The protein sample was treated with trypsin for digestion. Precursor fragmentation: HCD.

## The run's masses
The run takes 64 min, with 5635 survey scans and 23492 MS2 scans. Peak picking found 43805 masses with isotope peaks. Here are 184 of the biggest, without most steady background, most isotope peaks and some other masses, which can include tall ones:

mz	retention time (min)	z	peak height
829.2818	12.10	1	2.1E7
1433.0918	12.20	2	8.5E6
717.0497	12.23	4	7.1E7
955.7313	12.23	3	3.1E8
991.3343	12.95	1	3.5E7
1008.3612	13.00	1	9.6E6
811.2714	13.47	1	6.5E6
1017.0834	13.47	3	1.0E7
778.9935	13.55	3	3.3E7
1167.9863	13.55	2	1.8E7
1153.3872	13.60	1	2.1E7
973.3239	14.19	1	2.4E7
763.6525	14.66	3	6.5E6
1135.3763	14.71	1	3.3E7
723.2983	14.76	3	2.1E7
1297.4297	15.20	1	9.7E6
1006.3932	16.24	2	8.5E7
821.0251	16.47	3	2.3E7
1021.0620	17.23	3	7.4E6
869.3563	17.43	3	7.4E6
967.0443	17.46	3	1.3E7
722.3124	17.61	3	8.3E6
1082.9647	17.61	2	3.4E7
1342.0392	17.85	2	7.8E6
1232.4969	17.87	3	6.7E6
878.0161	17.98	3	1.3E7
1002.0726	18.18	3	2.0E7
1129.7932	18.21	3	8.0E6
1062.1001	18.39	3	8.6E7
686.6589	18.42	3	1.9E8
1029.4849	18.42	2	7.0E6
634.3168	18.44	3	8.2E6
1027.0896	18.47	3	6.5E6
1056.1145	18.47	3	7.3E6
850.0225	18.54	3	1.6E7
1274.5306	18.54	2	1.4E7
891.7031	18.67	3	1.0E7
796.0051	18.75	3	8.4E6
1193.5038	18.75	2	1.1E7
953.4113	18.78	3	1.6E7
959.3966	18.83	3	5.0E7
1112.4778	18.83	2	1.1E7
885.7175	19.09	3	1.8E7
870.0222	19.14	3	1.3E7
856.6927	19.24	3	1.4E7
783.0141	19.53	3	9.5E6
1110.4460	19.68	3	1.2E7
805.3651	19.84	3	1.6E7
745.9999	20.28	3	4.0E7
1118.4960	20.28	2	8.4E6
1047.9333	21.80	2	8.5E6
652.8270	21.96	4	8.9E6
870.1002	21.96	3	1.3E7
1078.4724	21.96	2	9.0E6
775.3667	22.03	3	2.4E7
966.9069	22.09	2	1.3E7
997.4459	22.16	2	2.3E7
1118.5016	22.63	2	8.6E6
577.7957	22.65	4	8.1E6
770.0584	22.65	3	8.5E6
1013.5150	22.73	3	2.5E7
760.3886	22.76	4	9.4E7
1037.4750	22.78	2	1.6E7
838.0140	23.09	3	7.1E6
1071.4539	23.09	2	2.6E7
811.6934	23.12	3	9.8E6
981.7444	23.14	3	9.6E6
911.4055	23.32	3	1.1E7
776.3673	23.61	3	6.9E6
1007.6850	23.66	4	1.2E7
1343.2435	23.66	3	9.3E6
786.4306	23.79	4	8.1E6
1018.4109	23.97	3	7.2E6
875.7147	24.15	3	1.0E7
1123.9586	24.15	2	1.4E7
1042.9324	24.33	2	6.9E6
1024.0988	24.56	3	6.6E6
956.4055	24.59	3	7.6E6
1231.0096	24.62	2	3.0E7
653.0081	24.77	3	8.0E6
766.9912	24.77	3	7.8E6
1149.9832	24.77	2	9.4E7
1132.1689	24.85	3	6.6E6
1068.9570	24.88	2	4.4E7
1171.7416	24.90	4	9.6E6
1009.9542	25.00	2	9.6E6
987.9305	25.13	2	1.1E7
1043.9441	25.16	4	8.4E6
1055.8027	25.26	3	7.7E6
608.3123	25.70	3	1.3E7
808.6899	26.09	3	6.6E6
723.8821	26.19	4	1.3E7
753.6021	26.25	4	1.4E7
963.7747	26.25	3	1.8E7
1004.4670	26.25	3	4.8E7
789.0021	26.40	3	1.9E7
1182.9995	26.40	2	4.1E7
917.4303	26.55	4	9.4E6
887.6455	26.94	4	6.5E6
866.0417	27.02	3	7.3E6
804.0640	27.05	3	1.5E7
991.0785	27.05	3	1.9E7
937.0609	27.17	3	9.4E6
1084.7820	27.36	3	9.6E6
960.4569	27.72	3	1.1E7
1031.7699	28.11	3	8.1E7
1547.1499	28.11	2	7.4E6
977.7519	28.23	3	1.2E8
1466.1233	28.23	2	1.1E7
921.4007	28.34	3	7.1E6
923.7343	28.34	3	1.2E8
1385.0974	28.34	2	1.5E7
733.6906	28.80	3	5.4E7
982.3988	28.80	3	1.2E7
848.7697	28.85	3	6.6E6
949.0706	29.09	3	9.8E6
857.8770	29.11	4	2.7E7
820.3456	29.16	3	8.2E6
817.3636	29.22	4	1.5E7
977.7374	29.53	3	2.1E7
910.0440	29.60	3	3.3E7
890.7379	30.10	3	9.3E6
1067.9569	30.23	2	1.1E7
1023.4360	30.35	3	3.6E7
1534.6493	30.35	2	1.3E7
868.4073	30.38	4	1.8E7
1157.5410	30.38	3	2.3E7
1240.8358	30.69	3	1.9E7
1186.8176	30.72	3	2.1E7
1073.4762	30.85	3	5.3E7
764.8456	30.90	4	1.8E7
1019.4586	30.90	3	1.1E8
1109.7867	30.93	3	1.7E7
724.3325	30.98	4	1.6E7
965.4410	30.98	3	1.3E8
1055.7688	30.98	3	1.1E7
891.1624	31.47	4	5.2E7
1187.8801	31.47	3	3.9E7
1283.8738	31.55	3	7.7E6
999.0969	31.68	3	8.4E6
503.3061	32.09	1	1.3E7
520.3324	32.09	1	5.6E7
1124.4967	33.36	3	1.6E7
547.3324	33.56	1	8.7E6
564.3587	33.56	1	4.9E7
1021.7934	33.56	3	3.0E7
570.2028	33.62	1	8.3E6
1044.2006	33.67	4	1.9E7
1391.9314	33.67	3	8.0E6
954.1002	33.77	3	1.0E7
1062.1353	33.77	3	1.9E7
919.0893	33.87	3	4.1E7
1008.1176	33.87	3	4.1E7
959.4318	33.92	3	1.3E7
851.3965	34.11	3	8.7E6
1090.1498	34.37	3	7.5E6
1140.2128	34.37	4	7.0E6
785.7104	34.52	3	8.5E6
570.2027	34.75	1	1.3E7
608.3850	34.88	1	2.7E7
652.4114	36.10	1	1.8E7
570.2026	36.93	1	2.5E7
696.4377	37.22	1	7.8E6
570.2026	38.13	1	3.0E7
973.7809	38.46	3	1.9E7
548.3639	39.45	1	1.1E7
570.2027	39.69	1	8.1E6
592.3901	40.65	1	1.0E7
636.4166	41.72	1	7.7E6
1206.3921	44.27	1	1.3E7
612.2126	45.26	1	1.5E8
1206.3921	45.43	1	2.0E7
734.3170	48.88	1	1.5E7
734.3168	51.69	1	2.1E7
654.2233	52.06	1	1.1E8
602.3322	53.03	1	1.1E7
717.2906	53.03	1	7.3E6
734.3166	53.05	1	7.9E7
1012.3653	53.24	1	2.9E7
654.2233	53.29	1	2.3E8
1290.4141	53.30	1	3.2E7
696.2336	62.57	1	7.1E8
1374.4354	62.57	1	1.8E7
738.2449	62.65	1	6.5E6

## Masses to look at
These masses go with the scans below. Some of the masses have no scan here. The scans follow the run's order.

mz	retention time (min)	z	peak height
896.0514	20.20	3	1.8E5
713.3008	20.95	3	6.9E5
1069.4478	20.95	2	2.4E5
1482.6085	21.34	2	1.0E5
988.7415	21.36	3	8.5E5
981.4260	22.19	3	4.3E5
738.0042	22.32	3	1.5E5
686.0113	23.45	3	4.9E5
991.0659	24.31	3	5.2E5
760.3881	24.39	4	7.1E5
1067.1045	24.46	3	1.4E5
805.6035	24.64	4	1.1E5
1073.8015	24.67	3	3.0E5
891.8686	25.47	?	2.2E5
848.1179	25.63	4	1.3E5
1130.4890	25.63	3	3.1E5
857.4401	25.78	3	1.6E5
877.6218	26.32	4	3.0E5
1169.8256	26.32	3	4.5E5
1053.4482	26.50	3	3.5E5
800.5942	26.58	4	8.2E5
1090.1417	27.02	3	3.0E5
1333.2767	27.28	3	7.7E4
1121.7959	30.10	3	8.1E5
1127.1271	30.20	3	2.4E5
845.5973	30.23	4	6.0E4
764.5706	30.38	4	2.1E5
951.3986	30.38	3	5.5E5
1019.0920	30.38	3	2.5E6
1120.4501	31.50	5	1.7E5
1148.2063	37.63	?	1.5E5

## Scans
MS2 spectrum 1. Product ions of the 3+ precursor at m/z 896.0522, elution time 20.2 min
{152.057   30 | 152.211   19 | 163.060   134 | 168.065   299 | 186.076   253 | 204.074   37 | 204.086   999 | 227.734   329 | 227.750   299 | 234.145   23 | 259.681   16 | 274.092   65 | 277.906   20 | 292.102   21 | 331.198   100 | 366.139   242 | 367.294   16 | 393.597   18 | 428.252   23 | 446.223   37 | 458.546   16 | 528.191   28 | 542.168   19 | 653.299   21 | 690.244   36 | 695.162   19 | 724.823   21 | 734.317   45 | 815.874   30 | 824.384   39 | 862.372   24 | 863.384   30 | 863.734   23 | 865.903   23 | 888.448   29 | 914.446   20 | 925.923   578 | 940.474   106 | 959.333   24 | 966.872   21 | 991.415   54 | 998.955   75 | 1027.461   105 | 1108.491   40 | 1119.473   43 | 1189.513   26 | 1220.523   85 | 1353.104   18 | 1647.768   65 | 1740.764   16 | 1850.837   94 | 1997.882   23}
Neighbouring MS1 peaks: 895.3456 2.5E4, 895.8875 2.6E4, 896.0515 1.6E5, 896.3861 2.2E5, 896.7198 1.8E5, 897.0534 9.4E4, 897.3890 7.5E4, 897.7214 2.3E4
Ranked matches:
* VTNLTQEQC[Carbamidomethyl]QDPSK plus an N-glycan near 1038 Da; its composition is open (90%)
Explained peaks:
oxonium HexNAc 204.086
Y1++ 925.923
oxonium HexNAc-2H2O 168.065
oxonium HexNAc-H2O 186.076
oxonium HexHexNAc 366.139
Y2++ 1027.461
y3 331.198
Y1 1850.837
y10 1220.523
Y1+Fuc++ 998.955
Y0 1647.768
y8 991.415
y6 734.317
y9 1119.473
Y3++ 1108.491
Y0++ 824.384
y4 446.223
oxonium Hex2HexNAc 528.191
Y4++ 1189.513
y7 862.372
y2 234.145
b4 428.252

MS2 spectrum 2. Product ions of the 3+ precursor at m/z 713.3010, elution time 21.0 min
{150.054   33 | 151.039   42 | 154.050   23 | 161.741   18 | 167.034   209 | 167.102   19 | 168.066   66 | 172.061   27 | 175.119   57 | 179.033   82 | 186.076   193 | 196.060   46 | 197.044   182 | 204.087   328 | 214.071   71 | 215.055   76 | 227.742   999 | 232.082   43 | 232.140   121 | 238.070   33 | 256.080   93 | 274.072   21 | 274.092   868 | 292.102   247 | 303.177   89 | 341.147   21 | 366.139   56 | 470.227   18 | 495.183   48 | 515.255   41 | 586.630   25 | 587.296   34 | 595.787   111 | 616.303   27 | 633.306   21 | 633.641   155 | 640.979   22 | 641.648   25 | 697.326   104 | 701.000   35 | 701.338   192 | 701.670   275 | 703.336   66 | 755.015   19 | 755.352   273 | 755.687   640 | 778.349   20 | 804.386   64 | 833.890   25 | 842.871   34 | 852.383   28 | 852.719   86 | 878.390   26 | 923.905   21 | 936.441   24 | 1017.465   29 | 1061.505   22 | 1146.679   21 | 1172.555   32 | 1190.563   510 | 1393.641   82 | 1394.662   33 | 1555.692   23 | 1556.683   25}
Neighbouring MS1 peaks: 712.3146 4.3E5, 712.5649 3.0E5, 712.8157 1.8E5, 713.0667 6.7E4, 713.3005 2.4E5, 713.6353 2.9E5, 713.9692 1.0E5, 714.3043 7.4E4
Ranked matches:
* EGSLTSTPDGAR, carrying O-linked sugar of composition HexNAc1Hex1NeuAc2 (+947.323 Da) at an undetermined site (90%)
Explained peaks:
oxonium NeuAc-H2O 274.092
Y0 1190.563
oxonium HexNAc 204.087
b8-H2O 755.352
oxonium NeuAc 292.102
oxonium HexNAc-H2O 186.076
Y0++ 595.787
Y1++ 697.326
y3 303.177
Y1 1393.641
oxonium HexNAc-2H2O 168.066
y7 703.336
y8 804.386
y1 175.119
oxonium HexHexNAc 366.139
y5 515.255
y6 616.303
internal-PDGA 341.147
b5-H2O 470.227

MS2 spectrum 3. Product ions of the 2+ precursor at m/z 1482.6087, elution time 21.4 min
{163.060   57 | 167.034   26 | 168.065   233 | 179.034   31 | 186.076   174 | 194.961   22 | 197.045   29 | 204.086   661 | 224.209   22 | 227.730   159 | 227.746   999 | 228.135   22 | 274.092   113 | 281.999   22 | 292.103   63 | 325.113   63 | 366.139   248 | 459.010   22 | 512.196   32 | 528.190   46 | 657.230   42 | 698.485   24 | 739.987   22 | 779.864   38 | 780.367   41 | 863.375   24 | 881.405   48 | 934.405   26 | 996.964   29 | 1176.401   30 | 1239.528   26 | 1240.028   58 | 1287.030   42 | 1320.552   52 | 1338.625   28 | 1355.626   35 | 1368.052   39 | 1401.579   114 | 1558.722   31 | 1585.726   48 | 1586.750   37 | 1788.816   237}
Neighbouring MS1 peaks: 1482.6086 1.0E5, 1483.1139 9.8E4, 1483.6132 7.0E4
Ranked matches:
* TEPPLNASAGDQEEK carrying about 1378 Da of N-glycan of unsettled composition (90%)
Explained peaks:
oxonium HexNAc 204.086
oxonium HexHexNAc 366.139
Y1 1788.816
oxonium HexNAc-2H2O 168.065
oxonium HexNAc-H2O 186.076
Y5++ iso1 1240.028
Y0 1585.726
oxonium Hex2HexNAc 528.190
y13 1355.626
y13-NH3 1338.625
y9 934.405
Y5++ 1239.528
y8 863.375
internal-LN 228.135

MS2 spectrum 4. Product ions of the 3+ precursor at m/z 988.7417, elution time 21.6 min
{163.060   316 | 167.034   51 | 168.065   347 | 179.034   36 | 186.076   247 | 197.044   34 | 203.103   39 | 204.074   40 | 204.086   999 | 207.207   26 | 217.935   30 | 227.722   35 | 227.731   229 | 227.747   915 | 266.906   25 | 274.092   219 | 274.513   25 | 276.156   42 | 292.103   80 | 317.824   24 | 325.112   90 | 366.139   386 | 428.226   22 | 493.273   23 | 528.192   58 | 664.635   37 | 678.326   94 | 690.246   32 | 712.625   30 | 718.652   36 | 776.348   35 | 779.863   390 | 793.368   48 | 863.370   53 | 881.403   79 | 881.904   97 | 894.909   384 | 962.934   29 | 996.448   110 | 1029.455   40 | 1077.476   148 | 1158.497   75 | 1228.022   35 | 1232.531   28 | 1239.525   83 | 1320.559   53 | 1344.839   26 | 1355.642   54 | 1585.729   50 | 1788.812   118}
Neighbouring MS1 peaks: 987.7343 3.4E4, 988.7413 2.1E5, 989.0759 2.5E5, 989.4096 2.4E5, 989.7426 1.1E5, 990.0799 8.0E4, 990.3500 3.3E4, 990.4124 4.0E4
Ranked matches:
* TEPPLNASAGDQEEK, glycosylated (about 1378 Da of glycan, composition uncertain) (90%)
Explained peaks:
oxonium HexNAc 204.086
oxonium HexHexNAc 366.139
Y1++ 894.909
oxonium HexNAc-2H2O 168.065
oxonium HexNAc-H2O 186.076
Y3++ 1077.476
Y1 1788.812
Y2++ 996.448
y13++ 678.326
Y5++ 1239.525
Y4++ 1158.497
oxonium Hex2HexNAc 528.192
y13 1355.642
y8 863.370
Y0 1585.729
b8-NH3 793.368
y2 276.156
y3++ 203.103
Y2+++ 664.635
Y3+++ 718.652
y7 776.348
internal-PPLNA 493.273

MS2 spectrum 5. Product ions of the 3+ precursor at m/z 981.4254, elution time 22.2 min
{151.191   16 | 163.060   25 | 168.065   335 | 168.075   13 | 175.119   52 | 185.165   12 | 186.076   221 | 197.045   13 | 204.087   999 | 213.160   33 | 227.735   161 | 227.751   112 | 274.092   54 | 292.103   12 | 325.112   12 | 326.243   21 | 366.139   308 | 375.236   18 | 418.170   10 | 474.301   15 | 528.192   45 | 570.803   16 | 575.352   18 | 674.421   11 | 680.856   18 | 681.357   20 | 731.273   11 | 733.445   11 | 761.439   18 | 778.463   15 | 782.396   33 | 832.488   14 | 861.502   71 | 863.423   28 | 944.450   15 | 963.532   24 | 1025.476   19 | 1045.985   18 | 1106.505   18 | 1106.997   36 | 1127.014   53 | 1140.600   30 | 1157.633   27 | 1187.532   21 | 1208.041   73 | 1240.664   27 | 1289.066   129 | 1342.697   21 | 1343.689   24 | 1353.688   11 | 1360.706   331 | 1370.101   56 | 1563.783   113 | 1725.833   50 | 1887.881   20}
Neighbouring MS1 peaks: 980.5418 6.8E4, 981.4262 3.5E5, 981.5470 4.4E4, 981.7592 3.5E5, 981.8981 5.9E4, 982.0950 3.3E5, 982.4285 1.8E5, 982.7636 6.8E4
Ranked matches:
* NPN[Glycan:HexNAc4Hex6]GTVTVISR (90%)
Explained peaks:
oxonium HexNAc 204.087
oxonium HexNAc-2H2O 168.065
Y1 1360.706
oxonium HexHexNAc 366.139
oxonium HexNAc-H2O 186.076
Y2 1563.783
y1 175.119
Y3 1725.833
oxonium Hex2HexNAc 528.192
Y2++ 782.396
internal-VI 213.160
Y3++ 863.423
Y0 1157.633
Y1++ iso1 681.357
Y4 1887.881
Y5++ 1025.476
Y1++ 680.856
y3 375.236
y5 575.352
Y4++ 944.450
y4 474.301
y8 832.488
internal-VI-CO 185.165
y6 674.421

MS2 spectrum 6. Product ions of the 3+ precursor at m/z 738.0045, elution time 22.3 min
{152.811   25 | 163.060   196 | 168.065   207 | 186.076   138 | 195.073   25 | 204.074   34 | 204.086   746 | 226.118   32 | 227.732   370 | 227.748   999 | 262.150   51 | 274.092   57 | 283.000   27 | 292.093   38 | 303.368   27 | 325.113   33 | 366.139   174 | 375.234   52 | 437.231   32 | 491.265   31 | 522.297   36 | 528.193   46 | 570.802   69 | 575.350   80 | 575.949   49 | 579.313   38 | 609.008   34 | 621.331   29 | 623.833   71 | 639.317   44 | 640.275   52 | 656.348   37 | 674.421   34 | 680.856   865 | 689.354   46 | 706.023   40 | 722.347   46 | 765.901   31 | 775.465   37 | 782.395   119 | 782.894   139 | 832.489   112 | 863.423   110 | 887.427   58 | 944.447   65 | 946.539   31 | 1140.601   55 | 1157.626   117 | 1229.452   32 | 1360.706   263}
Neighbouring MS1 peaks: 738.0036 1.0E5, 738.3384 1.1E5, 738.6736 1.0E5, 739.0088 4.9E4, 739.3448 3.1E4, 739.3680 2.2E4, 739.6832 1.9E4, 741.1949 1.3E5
Ranked matches:
* NPN[Glycan:HexNAc2Hex4]GTVTVISR (90%)
Explained peaks:
Y1++ 680.856
oxonium HexNAc 204.086
Y1 1360.706
oxonium HexNAc-2H2O 168.065
oxonium HexHexNAc 366.139
Y2++ iso1 782.894
oxonium HexNAc-H2O 186.076
Y2++ 782.395
Y0 1157.626
y8 832.489
Y3++ 863.423
y5 575.350
Y4++ 944.447
y3 375.234
y2 262.150
Y3+++ 575.949
oxonium Hex2HexNAc 528.193
Y0++ 579.313
y7 775.465
y10++ 522.297
y6 674.421
y9 946.539
b2-NH3 195.073

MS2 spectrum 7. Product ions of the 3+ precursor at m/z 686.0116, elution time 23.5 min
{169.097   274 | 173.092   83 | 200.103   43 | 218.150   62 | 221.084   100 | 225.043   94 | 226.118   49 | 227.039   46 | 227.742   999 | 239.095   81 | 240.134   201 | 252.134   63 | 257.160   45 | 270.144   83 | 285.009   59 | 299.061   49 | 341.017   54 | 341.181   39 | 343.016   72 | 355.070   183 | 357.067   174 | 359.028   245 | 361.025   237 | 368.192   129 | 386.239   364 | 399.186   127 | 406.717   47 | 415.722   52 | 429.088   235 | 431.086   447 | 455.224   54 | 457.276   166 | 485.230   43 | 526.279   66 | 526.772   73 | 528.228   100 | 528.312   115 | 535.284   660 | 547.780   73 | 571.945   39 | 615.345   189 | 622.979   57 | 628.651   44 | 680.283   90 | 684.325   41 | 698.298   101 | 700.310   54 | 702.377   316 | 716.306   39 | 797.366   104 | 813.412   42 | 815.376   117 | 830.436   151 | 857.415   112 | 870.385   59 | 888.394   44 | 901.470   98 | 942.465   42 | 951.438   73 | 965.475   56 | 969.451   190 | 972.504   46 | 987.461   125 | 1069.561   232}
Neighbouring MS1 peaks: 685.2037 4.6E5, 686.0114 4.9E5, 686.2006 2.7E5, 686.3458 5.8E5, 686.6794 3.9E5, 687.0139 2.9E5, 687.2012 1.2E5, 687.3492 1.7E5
Ranked matches:
* ATPATEESTVPAAQSSAAPAAK (99%)
Explained peaks:
y12++ 535.284
y4 386.239
y8 702.377
internal-PA 169.097
y12 1069.561
internal-PAA 240.134
b10-H2O 969.451
y7 615.345
y5 457.276
y9 830.436
internal-PAAQ 368.192
internal-PATE 399.186
b10 987.461
y6 528.312
internal-PATEE 528.228
y10 901.470
b2 173.092
b3 270.144
y12-NH3++ 526.772
y12-H2O++ 526.279
b3-H2O 252.134
y2 218.150
b9-H2O 870.385
internal-PAAQS 455.224
b7 700.310
y9++ 415.722
y9-H2O++ 406.717
y11 972.504
b9 888.394
y20+++ 628.651
internal-AQ 200.103
y20++ 942.465
y9-NH3 813.412
b4 341.181

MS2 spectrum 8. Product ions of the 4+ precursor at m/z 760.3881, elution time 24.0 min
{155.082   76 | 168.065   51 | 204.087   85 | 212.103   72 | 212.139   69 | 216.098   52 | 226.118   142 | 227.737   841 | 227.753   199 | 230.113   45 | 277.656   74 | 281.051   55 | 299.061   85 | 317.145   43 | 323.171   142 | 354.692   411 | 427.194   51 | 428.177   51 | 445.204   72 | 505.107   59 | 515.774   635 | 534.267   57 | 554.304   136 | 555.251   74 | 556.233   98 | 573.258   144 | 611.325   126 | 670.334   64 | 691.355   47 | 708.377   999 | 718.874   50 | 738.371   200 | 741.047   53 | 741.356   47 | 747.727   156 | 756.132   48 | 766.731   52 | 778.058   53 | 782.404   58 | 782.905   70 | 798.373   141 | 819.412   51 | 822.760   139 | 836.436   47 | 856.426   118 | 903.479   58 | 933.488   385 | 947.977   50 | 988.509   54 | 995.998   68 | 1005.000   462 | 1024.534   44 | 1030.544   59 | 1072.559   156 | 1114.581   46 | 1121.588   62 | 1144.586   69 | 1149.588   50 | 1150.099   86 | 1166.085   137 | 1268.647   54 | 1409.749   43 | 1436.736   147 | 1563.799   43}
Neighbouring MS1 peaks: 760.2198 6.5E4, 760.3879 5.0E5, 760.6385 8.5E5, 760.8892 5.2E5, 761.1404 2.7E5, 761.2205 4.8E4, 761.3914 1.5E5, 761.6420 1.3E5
Ranked matches:
* QTSQQPAGPPAQQRPPPQGGPPQPGPGPQR (99%)
Explained peaks:
y7 708.377
y10++ 515.774
b20++ 1005.000
y7++ 354.692
y9 933.488
b14++ 738.371
y22+++ 747.727
y21++ 1072.559
b5 573.258
internal-QP 226.118
internal-PPQ 323.171
b8 798.373
y25+++ 822.760
b23++ 1166.085
y5 554.304
y6 611.325
b5-NH3 556.233
y23++ iso1 1150.099
internal-GP 155.082
b5-H2O 555.251
y5++ 277.656
b4 445.204
b2-H2O 212.103
y16++ iso1 782.905
y12 1144.586
b20-H2O++ 995.998
y10 1030.544
y16++ 782.404
internal-PPPQGG 534.267
y19++ 988.509
internal-SQ 216.098
y23+++ 766.731
b4-H2O 427.194
b4-NH3 428.177
y8-NH3 819.412
y23++ 1149.588
b18++ 947.977
precursor-NH3++++ 756.132
b7 741.356
y7-NH3 691.355
y8 836.436
b2 230.113
b3 317.145
y16 1563.799

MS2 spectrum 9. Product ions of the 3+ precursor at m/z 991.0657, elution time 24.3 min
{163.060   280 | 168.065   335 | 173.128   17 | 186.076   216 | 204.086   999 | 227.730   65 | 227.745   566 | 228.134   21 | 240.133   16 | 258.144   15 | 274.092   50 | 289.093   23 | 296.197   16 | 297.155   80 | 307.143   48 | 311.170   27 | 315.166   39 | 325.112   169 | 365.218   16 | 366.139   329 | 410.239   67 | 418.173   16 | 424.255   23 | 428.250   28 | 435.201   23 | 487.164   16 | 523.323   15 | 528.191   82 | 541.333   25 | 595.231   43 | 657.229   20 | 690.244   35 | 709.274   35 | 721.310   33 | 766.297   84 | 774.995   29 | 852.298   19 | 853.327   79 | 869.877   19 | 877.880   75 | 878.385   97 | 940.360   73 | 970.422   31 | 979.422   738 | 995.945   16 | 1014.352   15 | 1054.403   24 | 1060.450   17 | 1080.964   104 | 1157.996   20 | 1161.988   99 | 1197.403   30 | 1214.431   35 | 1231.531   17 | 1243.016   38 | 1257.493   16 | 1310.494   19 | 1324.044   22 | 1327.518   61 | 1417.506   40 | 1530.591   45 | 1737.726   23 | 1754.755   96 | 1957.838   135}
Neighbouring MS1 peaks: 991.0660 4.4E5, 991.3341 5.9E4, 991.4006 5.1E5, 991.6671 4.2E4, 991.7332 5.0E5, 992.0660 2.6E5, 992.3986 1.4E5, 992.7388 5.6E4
Ranked matches:
* GAVSILC[Carbamidomethyl]NSSGNC[Carbamidomethyl]QC[Carbamidomethyl]K plus an N-glycan near 1216 Da; its composition is open (90%)
Explained peaks:
oxonium HexNAc 204.086
Y1++ 979.422
oxonium HexNAc-2H2O 168.065
oxonium HexHexNAc 366.139
oxonium HexNAc-H2O 186.076
Y1 1957.838
Y2++ 1080.964
Y3++ 1161.988
Y0++ iso1 878.385
Y0 1754.755
y6 766.297
oxonium Hex2HexNAc 528.191
b4-H2O 297.155
y7 853.327
Y0++ 877.880
y8 940.360
b5-H2O 410.239
y11 1327.518
y2 307.143
y4 595.231
b4 315.166
Y4++ 1243.016
y10 1214.431
y5 709.274
y10-NH3 1197.403
Y3+++ 774.995
b5 428.250
b6 541.333
y9 1054.403
y3 435.201
Y5++ 1324.044
b3 228.134
y11-NH3 1310.494
internal-AVS-H2O 240.133
y3-NH3 418.173
internal-AVS 258.144
b6-H2O 523.323

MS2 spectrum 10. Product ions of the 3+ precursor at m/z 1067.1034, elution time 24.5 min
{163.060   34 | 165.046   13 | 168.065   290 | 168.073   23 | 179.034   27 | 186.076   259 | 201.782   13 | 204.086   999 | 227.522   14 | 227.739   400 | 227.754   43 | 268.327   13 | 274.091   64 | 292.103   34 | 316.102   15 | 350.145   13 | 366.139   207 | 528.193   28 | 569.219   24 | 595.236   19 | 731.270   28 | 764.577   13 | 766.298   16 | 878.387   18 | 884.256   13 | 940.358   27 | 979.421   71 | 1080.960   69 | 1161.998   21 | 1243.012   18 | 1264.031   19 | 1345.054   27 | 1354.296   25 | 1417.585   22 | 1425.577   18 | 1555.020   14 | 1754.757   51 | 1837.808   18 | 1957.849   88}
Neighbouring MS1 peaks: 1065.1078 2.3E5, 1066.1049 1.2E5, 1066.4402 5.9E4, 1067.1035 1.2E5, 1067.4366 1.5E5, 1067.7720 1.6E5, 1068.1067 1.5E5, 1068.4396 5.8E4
Ranked matches:
* GAVSILC[Carbamidomethyl]NSSGNC[Carbamidomethyl]QC[Carbamidomethyl]K, glycosylated (about 1445 Da of glycan, composition uncertain) (90%)
Explained peaks:
oxonium HexNAc 204.086
oxonium HexNAc-2H2O 168.065
oxonium HexNAc-H2O 186.076
oxonium HexHexNAc 366.139
Y1 1957.849
Y1++ 979.421
Y2++ 1080.960
Y0 1754.757
oxonium Hex2HexNAc 528.193
y8 940.358
Y3++ 1161.998
y4 595.236
Y4++ 1243.012
y6 766.298

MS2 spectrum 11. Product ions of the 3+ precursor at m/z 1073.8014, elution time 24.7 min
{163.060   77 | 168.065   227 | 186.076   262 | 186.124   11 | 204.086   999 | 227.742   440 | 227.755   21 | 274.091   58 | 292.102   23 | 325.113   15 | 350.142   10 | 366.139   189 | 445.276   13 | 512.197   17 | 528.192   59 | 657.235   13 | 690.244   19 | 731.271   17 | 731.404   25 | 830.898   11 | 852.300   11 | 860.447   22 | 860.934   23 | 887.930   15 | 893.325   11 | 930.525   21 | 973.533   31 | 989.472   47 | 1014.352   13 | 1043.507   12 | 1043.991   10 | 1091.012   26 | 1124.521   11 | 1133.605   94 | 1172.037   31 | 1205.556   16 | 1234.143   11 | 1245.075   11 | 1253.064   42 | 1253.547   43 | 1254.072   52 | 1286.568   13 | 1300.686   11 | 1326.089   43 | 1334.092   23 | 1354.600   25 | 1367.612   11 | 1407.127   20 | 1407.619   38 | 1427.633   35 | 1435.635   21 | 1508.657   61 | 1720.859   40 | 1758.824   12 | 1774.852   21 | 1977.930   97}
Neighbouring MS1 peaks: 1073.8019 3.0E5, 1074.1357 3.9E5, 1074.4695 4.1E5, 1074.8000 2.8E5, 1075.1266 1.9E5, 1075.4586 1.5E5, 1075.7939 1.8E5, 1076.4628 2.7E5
Ranked matches:
* SNGSENNVLESQAGIQK carrying about 1445 Da of N-glycan of unsettled composition (90%)
Explained peaks:
oxonium HexNAc 204.086
oxonium HexNAc-H2O 186.076
oxonium HexNAc-2H2O 168.065
oxonium HexHexNAc 366.139
Y1 1977.930
oxonium Hex2HexNAc 528.192
Y1++ 989.472
Y4++ 1253.064
Y3++ 1172.037
y9 973.533
Y2++ 1091.012
y7 731.404
Y5++ 1334.092
y8 860.447
Y0 1774.852
oxonium HexHexNAcFuc 512.197
Y0++ 887.930
y4 445.276
y12 1300.686

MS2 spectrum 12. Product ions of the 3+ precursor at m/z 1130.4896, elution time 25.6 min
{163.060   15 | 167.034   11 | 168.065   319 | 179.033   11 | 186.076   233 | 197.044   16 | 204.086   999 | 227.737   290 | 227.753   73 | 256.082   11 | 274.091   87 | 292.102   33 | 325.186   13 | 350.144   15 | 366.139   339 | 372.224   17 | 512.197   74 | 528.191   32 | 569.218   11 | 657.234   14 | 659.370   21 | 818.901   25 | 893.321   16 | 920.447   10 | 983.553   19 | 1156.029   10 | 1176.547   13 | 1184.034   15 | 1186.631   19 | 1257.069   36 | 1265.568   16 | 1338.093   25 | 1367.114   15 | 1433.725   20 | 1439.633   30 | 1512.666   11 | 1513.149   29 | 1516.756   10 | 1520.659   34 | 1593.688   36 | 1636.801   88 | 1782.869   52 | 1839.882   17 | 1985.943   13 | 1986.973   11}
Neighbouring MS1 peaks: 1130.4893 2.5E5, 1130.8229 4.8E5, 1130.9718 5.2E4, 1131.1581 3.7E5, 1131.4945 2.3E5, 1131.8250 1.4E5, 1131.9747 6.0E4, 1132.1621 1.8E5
Ranked matches:
* YTADPNITSVGPAK, glycosylated (about 1956 Da of glycan, composition uncertain) (90%)
Explained peaks:
oxonium HexNAc 204.086
oxonium HexHexNAc 366.139
oxonium HexNAc-2H2O 168.065
oxonium HexNAc-H2O 186.076
Y1 1636.801
oxonium HexHexNAcFuc 512.197
Y1+Fuc 1782.869
oxonium Hex2HexNAc 528.191
Y1++ 818.901
y7 659.370
Y0 1433.725
y10 983.553
y4 372.224
Y2 1839.882
Y2+Fuc 1985.943
internal-PNI 325.186
Y2++ 920.447

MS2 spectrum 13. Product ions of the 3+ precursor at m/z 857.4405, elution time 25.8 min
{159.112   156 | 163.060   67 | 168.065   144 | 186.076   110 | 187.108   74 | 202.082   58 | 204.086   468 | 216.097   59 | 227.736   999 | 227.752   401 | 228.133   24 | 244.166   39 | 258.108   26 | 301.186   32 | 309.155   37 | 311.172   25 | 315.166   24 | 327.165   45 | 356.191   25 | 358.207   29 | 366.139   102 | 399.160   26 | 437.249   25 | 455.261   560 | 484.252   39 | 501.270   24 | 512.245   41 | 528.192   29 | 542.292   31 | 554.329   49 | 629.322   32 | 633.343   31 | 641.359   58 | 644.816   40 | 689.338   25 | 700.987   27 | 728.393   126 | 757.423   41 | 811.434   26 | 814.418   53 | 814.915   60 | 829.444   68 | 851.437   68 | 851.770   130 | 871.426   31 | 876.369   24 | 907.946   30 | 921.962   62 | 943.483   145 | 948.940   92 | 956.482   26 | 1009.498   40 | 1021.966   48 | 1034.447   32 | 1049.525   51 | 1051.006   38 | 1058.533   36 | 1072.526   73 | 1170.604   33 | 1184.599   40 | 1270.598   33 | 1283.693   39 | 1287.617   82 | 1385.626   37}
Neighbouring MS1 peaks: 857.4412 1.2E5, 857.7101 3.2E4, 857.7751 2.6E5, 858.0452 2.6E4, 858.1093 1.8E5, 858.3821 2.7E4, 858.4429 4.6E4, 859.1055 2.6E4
Ranked matches:
* SVSNLQKPTQSISQENTSSVPGGPK (99%)
Explained peaks:
y5 455.261
a2 159.112
y10 943.483
precursor-NH3+++ 851.770
y8 728.393
y13 1287.617
b2 187.108
y11 1072.526
y9 829.444
precursor-H2O+++ 851.437
b17++ 921.962
b15++ iso1 814.915
internal-QS 216.097
y7 641.359
internal-SN 202.082
b15++ 814.418
b20-H2O++ 1049.525
y6 554.329
internal-PTQ 327.165
b7 757.423
b12 1283.693
y2 244.166
internal-PGGP 309.155
b20++ 1058.533
b11 1170.604
y13-NH3 1270.598
b6 629.322
y3 301.186
b12-H2O++ 633.343
b10++ 542.292
y4 358.207
b18-H2O++ 956.482
internal-QE 258.108
y9-H2O 811.434
internal-VPGG 311.172
y8-NH3++ 356.191
y5++ 228.133
b5 501.270
internal-SNL 315.166

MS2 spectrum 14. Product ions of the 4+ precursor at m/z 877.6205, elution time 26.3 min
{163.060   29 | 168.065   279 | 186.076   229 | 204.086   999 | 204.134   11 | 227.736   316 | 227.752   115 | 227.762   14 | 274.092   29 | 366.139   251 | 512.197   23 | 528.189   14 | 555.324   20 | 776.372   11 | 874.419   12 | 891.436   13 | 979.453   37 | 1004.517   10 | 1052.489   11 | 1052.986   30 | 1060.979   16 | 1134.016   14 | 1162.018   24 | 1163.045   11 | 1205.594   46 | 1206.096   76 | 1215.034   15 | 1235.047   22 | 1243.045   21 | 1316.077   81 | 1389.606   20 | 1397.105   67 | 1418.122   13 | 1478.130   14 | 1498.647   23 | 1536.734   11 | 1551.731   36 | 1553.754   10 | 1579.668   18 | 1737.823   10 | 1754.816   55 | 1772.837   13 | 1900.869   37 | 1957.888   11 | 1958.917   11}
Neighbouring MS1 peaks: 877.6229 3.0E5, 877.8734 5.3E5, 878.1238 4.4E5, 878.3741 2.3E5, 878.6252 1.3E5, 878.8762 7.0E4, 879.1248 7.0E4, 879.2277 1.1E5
Ranked matches: none found

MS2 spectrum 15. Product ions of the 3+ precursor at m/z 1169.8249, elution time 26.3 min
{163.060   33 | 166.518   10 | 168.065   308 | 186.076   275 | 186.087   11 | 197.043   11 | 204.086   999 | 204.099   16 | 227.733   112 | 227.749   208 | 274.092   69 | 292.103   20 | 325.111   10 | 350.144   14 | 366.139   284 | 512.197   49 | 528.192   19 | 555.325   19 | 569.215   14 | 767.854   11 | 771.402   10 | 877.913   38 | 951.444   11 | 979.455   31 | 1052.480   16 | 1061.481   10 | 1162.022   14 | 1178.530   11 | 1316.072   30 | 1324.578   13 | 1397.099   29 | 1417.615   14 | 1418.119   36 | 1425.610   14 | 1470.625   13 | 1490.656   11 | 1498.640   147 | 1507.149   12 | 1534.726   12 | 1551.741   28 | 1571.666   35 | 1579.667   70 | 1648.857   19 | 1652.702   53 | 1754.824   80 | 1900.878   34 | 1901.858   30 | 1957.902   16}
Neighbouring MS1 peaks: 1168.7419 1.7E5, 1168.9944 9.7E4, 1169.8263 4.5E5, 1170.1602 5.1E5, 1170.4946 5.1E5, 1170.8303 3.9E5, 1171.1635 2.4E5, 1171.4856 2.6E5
Ranked matches: unassigned

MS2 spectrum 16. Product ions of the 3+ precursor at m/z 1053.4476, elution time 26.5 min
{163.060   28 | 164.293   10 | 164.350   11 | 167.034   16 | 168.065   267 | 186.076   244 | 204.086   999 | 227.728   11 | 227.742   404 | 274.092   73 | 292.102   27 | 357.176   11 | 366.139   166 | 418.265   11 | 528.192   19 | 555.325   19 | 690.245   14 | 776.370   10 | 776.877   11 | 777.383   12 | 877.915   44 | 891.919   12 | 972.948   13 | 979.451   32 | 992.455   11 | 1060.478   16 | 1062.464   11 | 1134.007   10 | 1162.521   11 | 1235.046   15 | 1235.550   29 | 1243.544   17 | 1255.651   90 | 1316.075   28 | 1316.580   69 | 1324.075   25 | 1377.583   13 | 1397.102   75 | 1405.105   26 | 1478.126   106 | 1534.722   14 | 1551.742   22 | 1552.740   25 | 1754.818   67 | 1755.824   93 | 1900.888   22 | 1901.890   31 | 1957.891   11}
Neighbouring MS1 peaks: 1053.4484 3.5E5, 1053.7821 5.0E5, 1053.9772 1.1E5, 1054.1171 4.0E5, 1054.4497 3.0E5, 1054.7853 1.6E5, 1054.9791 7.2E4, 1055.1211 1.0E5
Ranked matches:
* IQDFNYTDHTLGK plus an N-glycan near 1607 Da; its composition is open (90%)
Explained peaks:
oxonium HexNAc 204.086
oxonium HexNAc-2H2O 168.065
oxonium HexNAc-H2O 186.076
oxonium HexHexNAc 366.139
Y1 iso1 1755.824
Y1 1754.818
Y1++ 877.915
Y2++ 979.451
Y1+Fuc iso1 1901.890
b10 1235.550
Y0 iso1 1552.740
Y1+Fuc 1900.888
Y0 1551.742
y5 555.325
oxonium Hex2HexNAc 528.192
Y3++ 1060.478
Y0++ iso2 777.383
Y2 1957.891
Y0++ iso1 776.877
b3 357.176
y4 418.265
Y0++ 776.370

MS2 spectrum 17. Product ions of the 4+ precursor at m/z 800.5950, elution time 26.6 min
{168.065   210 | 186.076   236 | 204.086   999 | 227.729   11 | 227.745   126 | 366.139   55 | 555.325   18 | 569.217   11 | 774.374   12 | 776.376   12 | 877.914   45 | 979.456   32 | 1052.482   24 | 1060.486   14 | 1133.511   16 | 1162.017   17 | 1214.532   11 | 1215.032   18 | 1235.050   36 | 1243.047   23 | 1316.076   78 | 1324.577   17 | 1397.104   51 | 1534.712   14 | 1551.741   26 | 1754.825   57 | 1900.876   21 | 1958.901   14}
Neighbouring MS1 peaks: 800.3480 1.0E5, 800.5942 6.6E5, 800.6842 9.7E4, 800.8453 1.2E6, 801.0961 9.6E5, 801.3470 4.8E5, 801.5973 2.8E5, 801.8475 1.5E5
Ranked matches: no peptide assigned

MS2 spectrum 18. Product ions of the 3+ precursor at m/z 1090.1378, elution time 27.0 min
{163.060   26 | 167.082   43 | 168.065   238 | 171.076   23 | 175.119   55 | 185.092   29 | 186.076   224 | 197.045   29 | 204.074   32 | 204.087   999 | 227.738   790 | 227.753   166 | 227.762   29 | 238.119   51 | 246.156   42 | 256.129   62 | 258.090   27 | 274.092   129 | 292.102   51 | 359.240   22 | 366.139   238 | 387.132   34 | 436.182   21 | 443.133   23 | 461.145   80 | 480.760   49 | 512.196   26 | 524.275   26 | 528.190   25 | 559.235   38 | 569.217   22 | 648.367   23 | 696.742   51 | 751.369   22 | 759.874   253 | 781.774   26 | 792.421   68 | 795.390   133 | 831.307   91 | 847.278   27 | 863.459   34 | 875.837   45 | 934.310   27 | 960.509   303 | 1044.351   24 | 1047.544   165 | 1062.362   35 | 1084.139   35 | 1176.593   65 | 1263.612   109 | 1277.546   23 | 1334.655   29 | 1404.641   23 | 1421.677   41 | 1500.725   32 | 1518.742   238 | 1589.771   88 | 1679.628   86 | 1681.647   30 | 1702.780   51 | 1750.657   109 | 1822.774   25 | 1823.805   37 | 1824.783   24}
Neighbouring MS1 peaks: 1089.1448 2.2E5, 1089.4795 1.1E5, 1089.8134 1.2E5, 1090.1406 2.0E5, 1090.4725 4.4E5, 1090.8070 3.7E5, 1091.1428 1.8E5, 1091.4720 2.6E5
Ranked matches:
* GEGGC[Carbamidomethyl]PC[Carbamidomethyl]ESGAGGDTSTVAPSASESPAGSTSTLAR (99%)
Explained peaks:
y10 960.509
y16++ 759.874
y16 1518.742
y11 1047.544
y17++ 795.390
y13 1263.612
b19 1750.657
y17 1589.771
b18 1679.628
b5 461.145
y8 792.421
y12 1176.593
internal-APS 256.129
y1 175.119
internal-APS-H2O 238.119
y10++ 480.760
y2 246.156
y15 1421.677
internal-PSASES 559.235
b11 1062.362
precursor-H2O+++ 1084.139
y9 863.459
internal-PC[Carbamidomethyl]E 387.132
y16-H2O 1500.725
y14 1334.655
b9 934.310
b8 847.278
y11++ 524.275
b11-H2O 1044.351
y6 648.367
b5-H2O 443.133
y30++ 1404.641
y3 359.240

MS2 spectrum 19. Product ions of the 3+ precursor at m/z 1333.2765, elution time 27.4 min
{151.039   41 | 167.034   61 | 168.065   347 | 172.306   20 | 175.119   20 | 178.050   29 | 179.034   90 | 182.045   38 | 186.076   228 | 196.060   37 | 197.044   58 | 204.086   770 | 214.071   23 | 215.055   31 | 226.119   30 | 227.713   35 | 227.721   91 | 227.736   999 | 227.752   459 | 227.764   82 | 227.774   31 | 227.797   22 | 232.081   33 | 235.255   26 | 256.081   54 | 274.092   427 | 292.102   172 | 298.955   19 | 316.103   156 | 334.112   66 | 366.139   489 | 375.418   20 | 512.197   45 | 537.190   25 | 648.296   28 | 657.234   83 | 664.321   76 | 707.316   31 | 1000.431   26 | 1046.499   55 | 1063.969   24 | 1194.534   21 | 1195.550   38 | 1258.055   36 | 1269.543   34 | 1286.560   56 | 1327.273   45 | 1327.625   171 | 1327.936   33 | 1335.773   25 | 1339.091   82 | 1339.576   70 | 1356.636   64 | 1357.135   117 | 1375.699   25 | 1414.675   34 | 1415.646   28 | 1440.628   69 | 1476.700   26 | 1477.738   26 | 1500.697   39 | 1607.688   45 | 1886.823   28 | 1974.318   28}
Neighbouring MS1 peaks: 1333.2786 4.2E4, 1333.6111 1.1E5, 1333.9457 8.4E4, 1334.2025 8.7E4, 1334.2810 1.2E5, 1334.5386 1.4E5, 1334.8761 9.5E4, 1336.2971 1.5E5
Ranked matches:
* NIQQDNSEAGTQPQVQTDGQQTSQSPPSPELTSEENK (60%)
Explained peaks:
y12 1327.625
y25++ iso1 1357.135
y12++ 664.321
y25++ 1356.636
b12 1286.560
y9 1046.499
precursor-H2O+++ 1327.273
y13 1414.675
b12-NH3 1269.543
y6 707.316
b9 1000.431
y22++ 1194.534

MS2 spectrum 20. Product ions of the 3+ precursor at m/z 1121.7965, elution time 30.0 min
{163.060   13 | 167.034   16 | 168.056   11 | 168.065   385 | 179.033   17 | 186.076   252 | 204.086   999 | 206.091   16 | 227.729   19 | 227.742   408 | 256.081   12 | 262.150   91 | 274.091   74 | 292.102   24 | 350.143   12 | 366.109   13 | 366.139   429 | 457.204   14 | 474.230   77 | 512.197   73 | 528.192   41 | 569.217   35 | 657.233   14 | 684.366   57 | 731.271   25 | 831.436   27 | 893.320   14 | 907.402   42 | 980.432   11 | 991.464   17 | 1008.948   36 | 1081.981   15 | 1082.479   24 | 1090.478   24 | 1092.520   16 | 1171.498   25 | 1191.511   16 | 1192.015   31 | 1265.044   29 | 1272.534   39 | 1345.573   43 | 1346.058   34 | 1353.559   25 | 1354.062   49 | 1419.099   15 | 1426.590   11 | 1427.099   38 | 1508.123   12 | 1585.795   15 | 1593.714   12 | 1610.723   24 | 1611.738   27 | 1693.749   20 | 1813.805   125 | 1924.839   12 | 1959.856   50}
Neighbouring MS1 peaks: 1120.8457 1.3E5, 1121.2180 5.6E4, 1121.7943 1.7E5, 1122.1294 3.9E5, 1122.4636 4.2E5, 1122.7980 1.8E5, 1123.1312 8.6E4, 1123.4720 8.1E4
Ranked matches:
* FENQTC[Carbamidomethyl]FPLPDSR with an N-glycan of about 1753 Da, composition not settled (90%)
Explained peaks:
oxonium HexNAc 204.086
oxonium HexHexNAc 366.139
oxonium HexNAc-2H2O 168.065
oxonium HexNAc-H2O 186.076
Y1 1813.805
y2 262.150
y4 474.230
oxonium HexHexNAcFuc 512.197
y6 684.366
Y1+Fuc 1959.856
Y1++ 907.402
oxonium Hex2HexNAc 528.192
Y2++ 1008.948
y7 831.436
Y0 iso1 1611.738
Y2+Fuc++ iso1 1082.479
Y0 1610.723
y8 991.464
y9 1092.520
Y2+Fuc++ 1081.981
y4-NH3 457.204
Y1+Fuc++ 980.432

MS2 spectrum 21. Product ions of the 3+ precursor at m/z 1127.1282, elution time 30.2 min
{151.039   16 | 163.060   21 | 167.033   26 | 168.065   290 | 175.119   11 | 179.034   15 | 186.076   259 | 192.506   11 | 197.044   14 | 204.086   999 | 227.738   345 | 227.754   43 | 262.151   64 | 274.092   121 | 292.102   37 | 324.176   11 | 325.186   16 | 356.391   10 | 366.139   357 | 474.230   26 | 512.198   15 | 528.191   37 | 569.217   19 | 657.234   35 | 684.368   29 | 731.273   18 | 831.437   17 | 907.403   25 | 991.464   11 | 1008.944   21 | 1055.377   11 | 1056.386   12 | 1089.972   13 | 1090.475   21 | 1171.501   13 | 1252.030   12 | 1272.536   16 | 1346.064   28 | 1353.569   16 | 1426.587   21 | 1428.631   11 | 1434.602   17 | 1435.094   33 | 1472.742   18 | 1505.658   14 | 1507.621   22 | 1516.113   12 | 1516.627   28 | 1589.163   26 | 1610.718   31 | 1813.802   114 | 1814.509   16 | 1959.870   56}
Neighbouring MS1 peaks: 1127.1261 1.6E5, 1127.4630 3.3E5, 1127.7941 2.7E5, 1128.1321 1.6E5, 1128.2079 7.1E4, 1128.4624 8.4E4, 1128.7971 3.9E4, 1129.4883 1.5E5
Ranked matches:
* FENQTC[Carbamidomethyl]FPLPDSR plus an N-glycan near 1769 Da; its composition is open (90%)
Explained peaks:
oxonium HexNAc 204.086
oxonium HexHexNAc 366.139
oxonium HexNAc-2H2O 168.065
oxonium HexNAc-H2O 186.076
Y1 1813.802
y2 262.151
Y1+Fuc 1959.870
oxonium Hex2HexNAc 528.191
Y0 1610.718
y6 684.368
y4 474.230
Y1++ 907.403
Y2++ 1008.944
Y3++ iso1 1090.475
y7 831.437
oxonium HexHexNAcFuc 512.198
Y3++ 1089.972
Y5++ 1252.030
y8 991.464
y1 175.119

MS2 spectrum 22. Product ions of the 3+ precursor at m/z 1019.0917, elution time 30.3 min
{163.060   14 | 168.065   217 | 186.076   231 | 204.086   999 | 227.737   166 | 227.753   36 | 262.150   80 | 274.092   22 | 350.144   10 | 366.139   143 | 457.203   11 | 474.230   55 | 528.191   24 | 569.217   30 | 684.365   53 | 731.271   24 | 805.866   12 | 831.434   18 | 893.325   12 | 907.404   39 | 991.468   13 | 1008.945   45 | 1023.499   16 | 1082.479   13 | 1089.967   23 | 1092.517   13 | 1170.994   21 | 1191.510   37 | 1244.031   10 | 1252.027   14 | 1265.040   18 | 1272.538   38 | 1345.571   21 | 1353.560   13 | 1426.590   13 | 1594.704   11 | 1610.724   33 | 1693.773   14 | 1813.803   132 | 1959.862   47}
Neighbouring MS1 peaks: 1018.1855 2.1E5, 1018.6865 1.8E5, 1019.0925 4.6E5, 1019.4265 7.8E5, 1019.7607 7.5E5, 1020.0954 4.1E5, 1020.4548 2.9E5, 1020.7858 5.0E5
Ranked matches:
* FEN[Glycan:HexNAc4Hex3Fuc1]QTC[Carbamidomethyl]FPLPDSR (90%)
Explained peaks:
oxonium HexNAc 204.086
oxonium HexNAc-H2O 186.076
oxonium HexNAc-2H2O 168.065
oxonium HexHexNAc 366.139
Y1 1813.803
y2 262.150
y4 474.230
y6 684.365
Y1+Fuc 1959.862
Y2++ 1008.945
Y1++ 907.404
Y0 1610.724
oxonium Hex2HexNAc 528.191
Y3++ 1089.967
Y4++ 1170.994
y7 831.434
Y5++ 1252.027
y8 991.468
y9 1092.517
Y0++ 805.866
y4-NH3 457.203

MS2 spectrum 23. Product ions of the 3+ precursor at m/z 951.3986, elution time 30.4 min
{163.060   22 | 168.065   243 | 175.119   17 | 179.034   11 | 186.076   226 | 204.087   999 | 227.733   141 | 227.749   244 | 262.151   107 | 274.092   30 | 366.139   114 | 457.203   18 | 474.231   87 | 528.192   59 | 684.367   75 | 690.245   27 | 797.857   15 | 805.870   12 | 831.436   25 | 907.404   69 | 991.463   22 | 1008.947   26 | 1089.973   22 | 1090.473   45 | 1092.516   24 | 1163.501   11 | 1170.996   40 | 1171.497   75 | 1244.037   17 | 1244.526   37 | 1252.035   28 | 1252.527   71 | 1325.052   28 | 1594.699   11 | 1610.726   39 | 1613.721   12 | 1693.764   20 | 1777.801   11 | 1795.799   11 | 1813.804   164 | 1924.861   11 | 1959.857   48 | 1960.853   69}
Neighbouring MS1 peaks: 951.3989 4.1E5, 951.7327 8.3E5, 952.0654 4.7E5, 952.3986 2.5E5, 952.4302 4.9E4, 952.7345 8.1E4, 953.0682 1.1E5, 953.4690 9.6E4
Ranked matches:
* FEN[Glycan:HexNAc3Hex3Fuc1]QTC[Carbamidomethyl]FPLPDSR (90%)
Explained peaks:
oxonium HexNAc 204.087
oxonium HexNAc-2H2O 168.065
oxonium HexNAc-H2O 186.076
Y1 1813.804
oxonium HexHexNAc 366.139
y2 262.151
y4 474.231
Y4++ iso1 1171.497
y6 684.367
Y5++ iso1 1252.527
Y1++ 907.404
Y1+Fuc iso1 1960.853
oxonium Hex2HexNAc 528.192
Y1+Fuc 1959.857
Y3++ iso1 1090.473
Y4++ 1170.996
Y0 1610.726
Y5++ 1252.035
Y2++ 1008.947
y7 831.436
y9 1092.516
y8 991.463
Y3++ 1089.973
y4-NH3 457.203
y1 175.119
Y0++ 805.870

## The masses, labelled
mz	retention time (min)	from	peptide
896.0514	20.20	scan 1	VTNLTQEQC[Carbamidomethyl]QDPSK carrying about 1038 Da of N-glycan of unsettled composition
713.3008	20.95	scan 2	EGSLTSTPDGAR, carrying O-linked sugar of composition HexNAc1Hex1NeuAc2 (+947.323 Da) at an undetermined site
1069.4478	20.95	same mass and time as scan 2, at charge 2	EGSLTSTPDGAR with O-linked sugar of composition HexNAc1Hex1NeuAc2 (+947.323 Da) (unlocalised)
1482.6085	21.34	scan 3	TEPPLNASAGDQEEK with an N-glycan of about 1378 Da, composition not settled
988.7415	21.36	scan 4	TEPPLNASAGDQEEK with an N-glycan of about 1378 Da, composition not settled
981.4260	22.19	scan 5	NPN[Glycan:HexNAc4Hex6]GTVTVISR
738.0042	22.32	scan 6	NPN[Glycan:HexNAc2Hex4]GTVTVISR
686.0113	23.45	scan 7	ATPATEESTVPAAQSSAAPAAK
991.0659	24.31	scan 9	GAVSILC[Carbamidomethyl]NSSGNC[Carbamidomethyl]QC[Carbamidomethyl]K carrying about 1216 Da of N-glycan of unsettled composition
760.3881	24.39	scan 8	QTSQQPAGPPAQQRPPPQGGPPQPGPGPQR
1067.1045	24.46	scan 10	GAVSILC[Carbamidomethyl]NSSGNC[Carbamidomethyl]QC[Carbamidomethyl]K, glycosylated (about 1445 Da of glycan, composition uncertain)
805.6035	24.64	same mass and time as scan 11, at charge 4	SNGSENNVLESQAGIQK, glycosylated (about 1445 Da of glycan, composition uncertain)
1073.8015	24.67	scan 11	SNGSENNVLESQAGIQK plus an N-glycan near 1445 Da; its composition is open
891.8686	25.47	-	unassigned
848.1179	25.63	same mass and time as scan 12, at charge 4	YTADPNITSVGPAK, glycosylated (about 1956 Da of glycan, composition uncertain)
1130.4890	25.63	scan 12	YTADPNITSVGPAK plus an N-glycan near 1956 Da; its composition is open
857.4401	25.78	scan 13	SVSNLQKPTQSISQENTSSVPGGPK
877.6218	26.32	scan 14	unassigned
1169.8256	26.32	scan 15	unassigned
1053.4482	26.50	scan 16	IQDFNYTDHTLGK plus an N-glycan near 1607 Da; its composition is open
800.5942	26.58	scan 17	unassigned
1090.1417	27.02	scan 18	GEGGC[Carbamidomethyl]PC[Carbamidomethyl]ESGAGGDTSTVAPSASESPAGSTSTLAR
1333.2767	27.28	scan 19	NIQQDNSEAGTQPQVQTDGQQTSQSPPSPELTSEENK (uncertain)
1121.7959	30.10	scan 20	FENQTC[Carbamidomethyl]FPLPDSR carrying about 1753 Da of N-glycan of unsettled composition
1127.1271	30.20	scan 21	FENQTC[Carbamidomethyl]FPLPDSR, glycosylated (about 1769 Da of glycan, composition uncertain)
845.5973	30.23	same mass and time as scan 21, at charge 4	FENQTC[Carbamidomethyl]FPLPDSR, glycosylated (about 1769 Da of glycan, composition uncertain)
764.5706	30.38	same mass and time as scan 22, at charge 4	FEN[Glycan:HexNAc4Hex3Fuc1]QTC[Carbamidomethyl]FPLPDSR
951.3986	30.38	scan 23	FEN[Glycan:HexNAc3Hex3Fuc1]QTC[Carbamidomethyl]FPLPDSR
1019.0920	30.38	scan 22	FEN[Glycan:HexNAc4Hex3Fuc1]QTC[Carbamidomethyl]FPLPDSR
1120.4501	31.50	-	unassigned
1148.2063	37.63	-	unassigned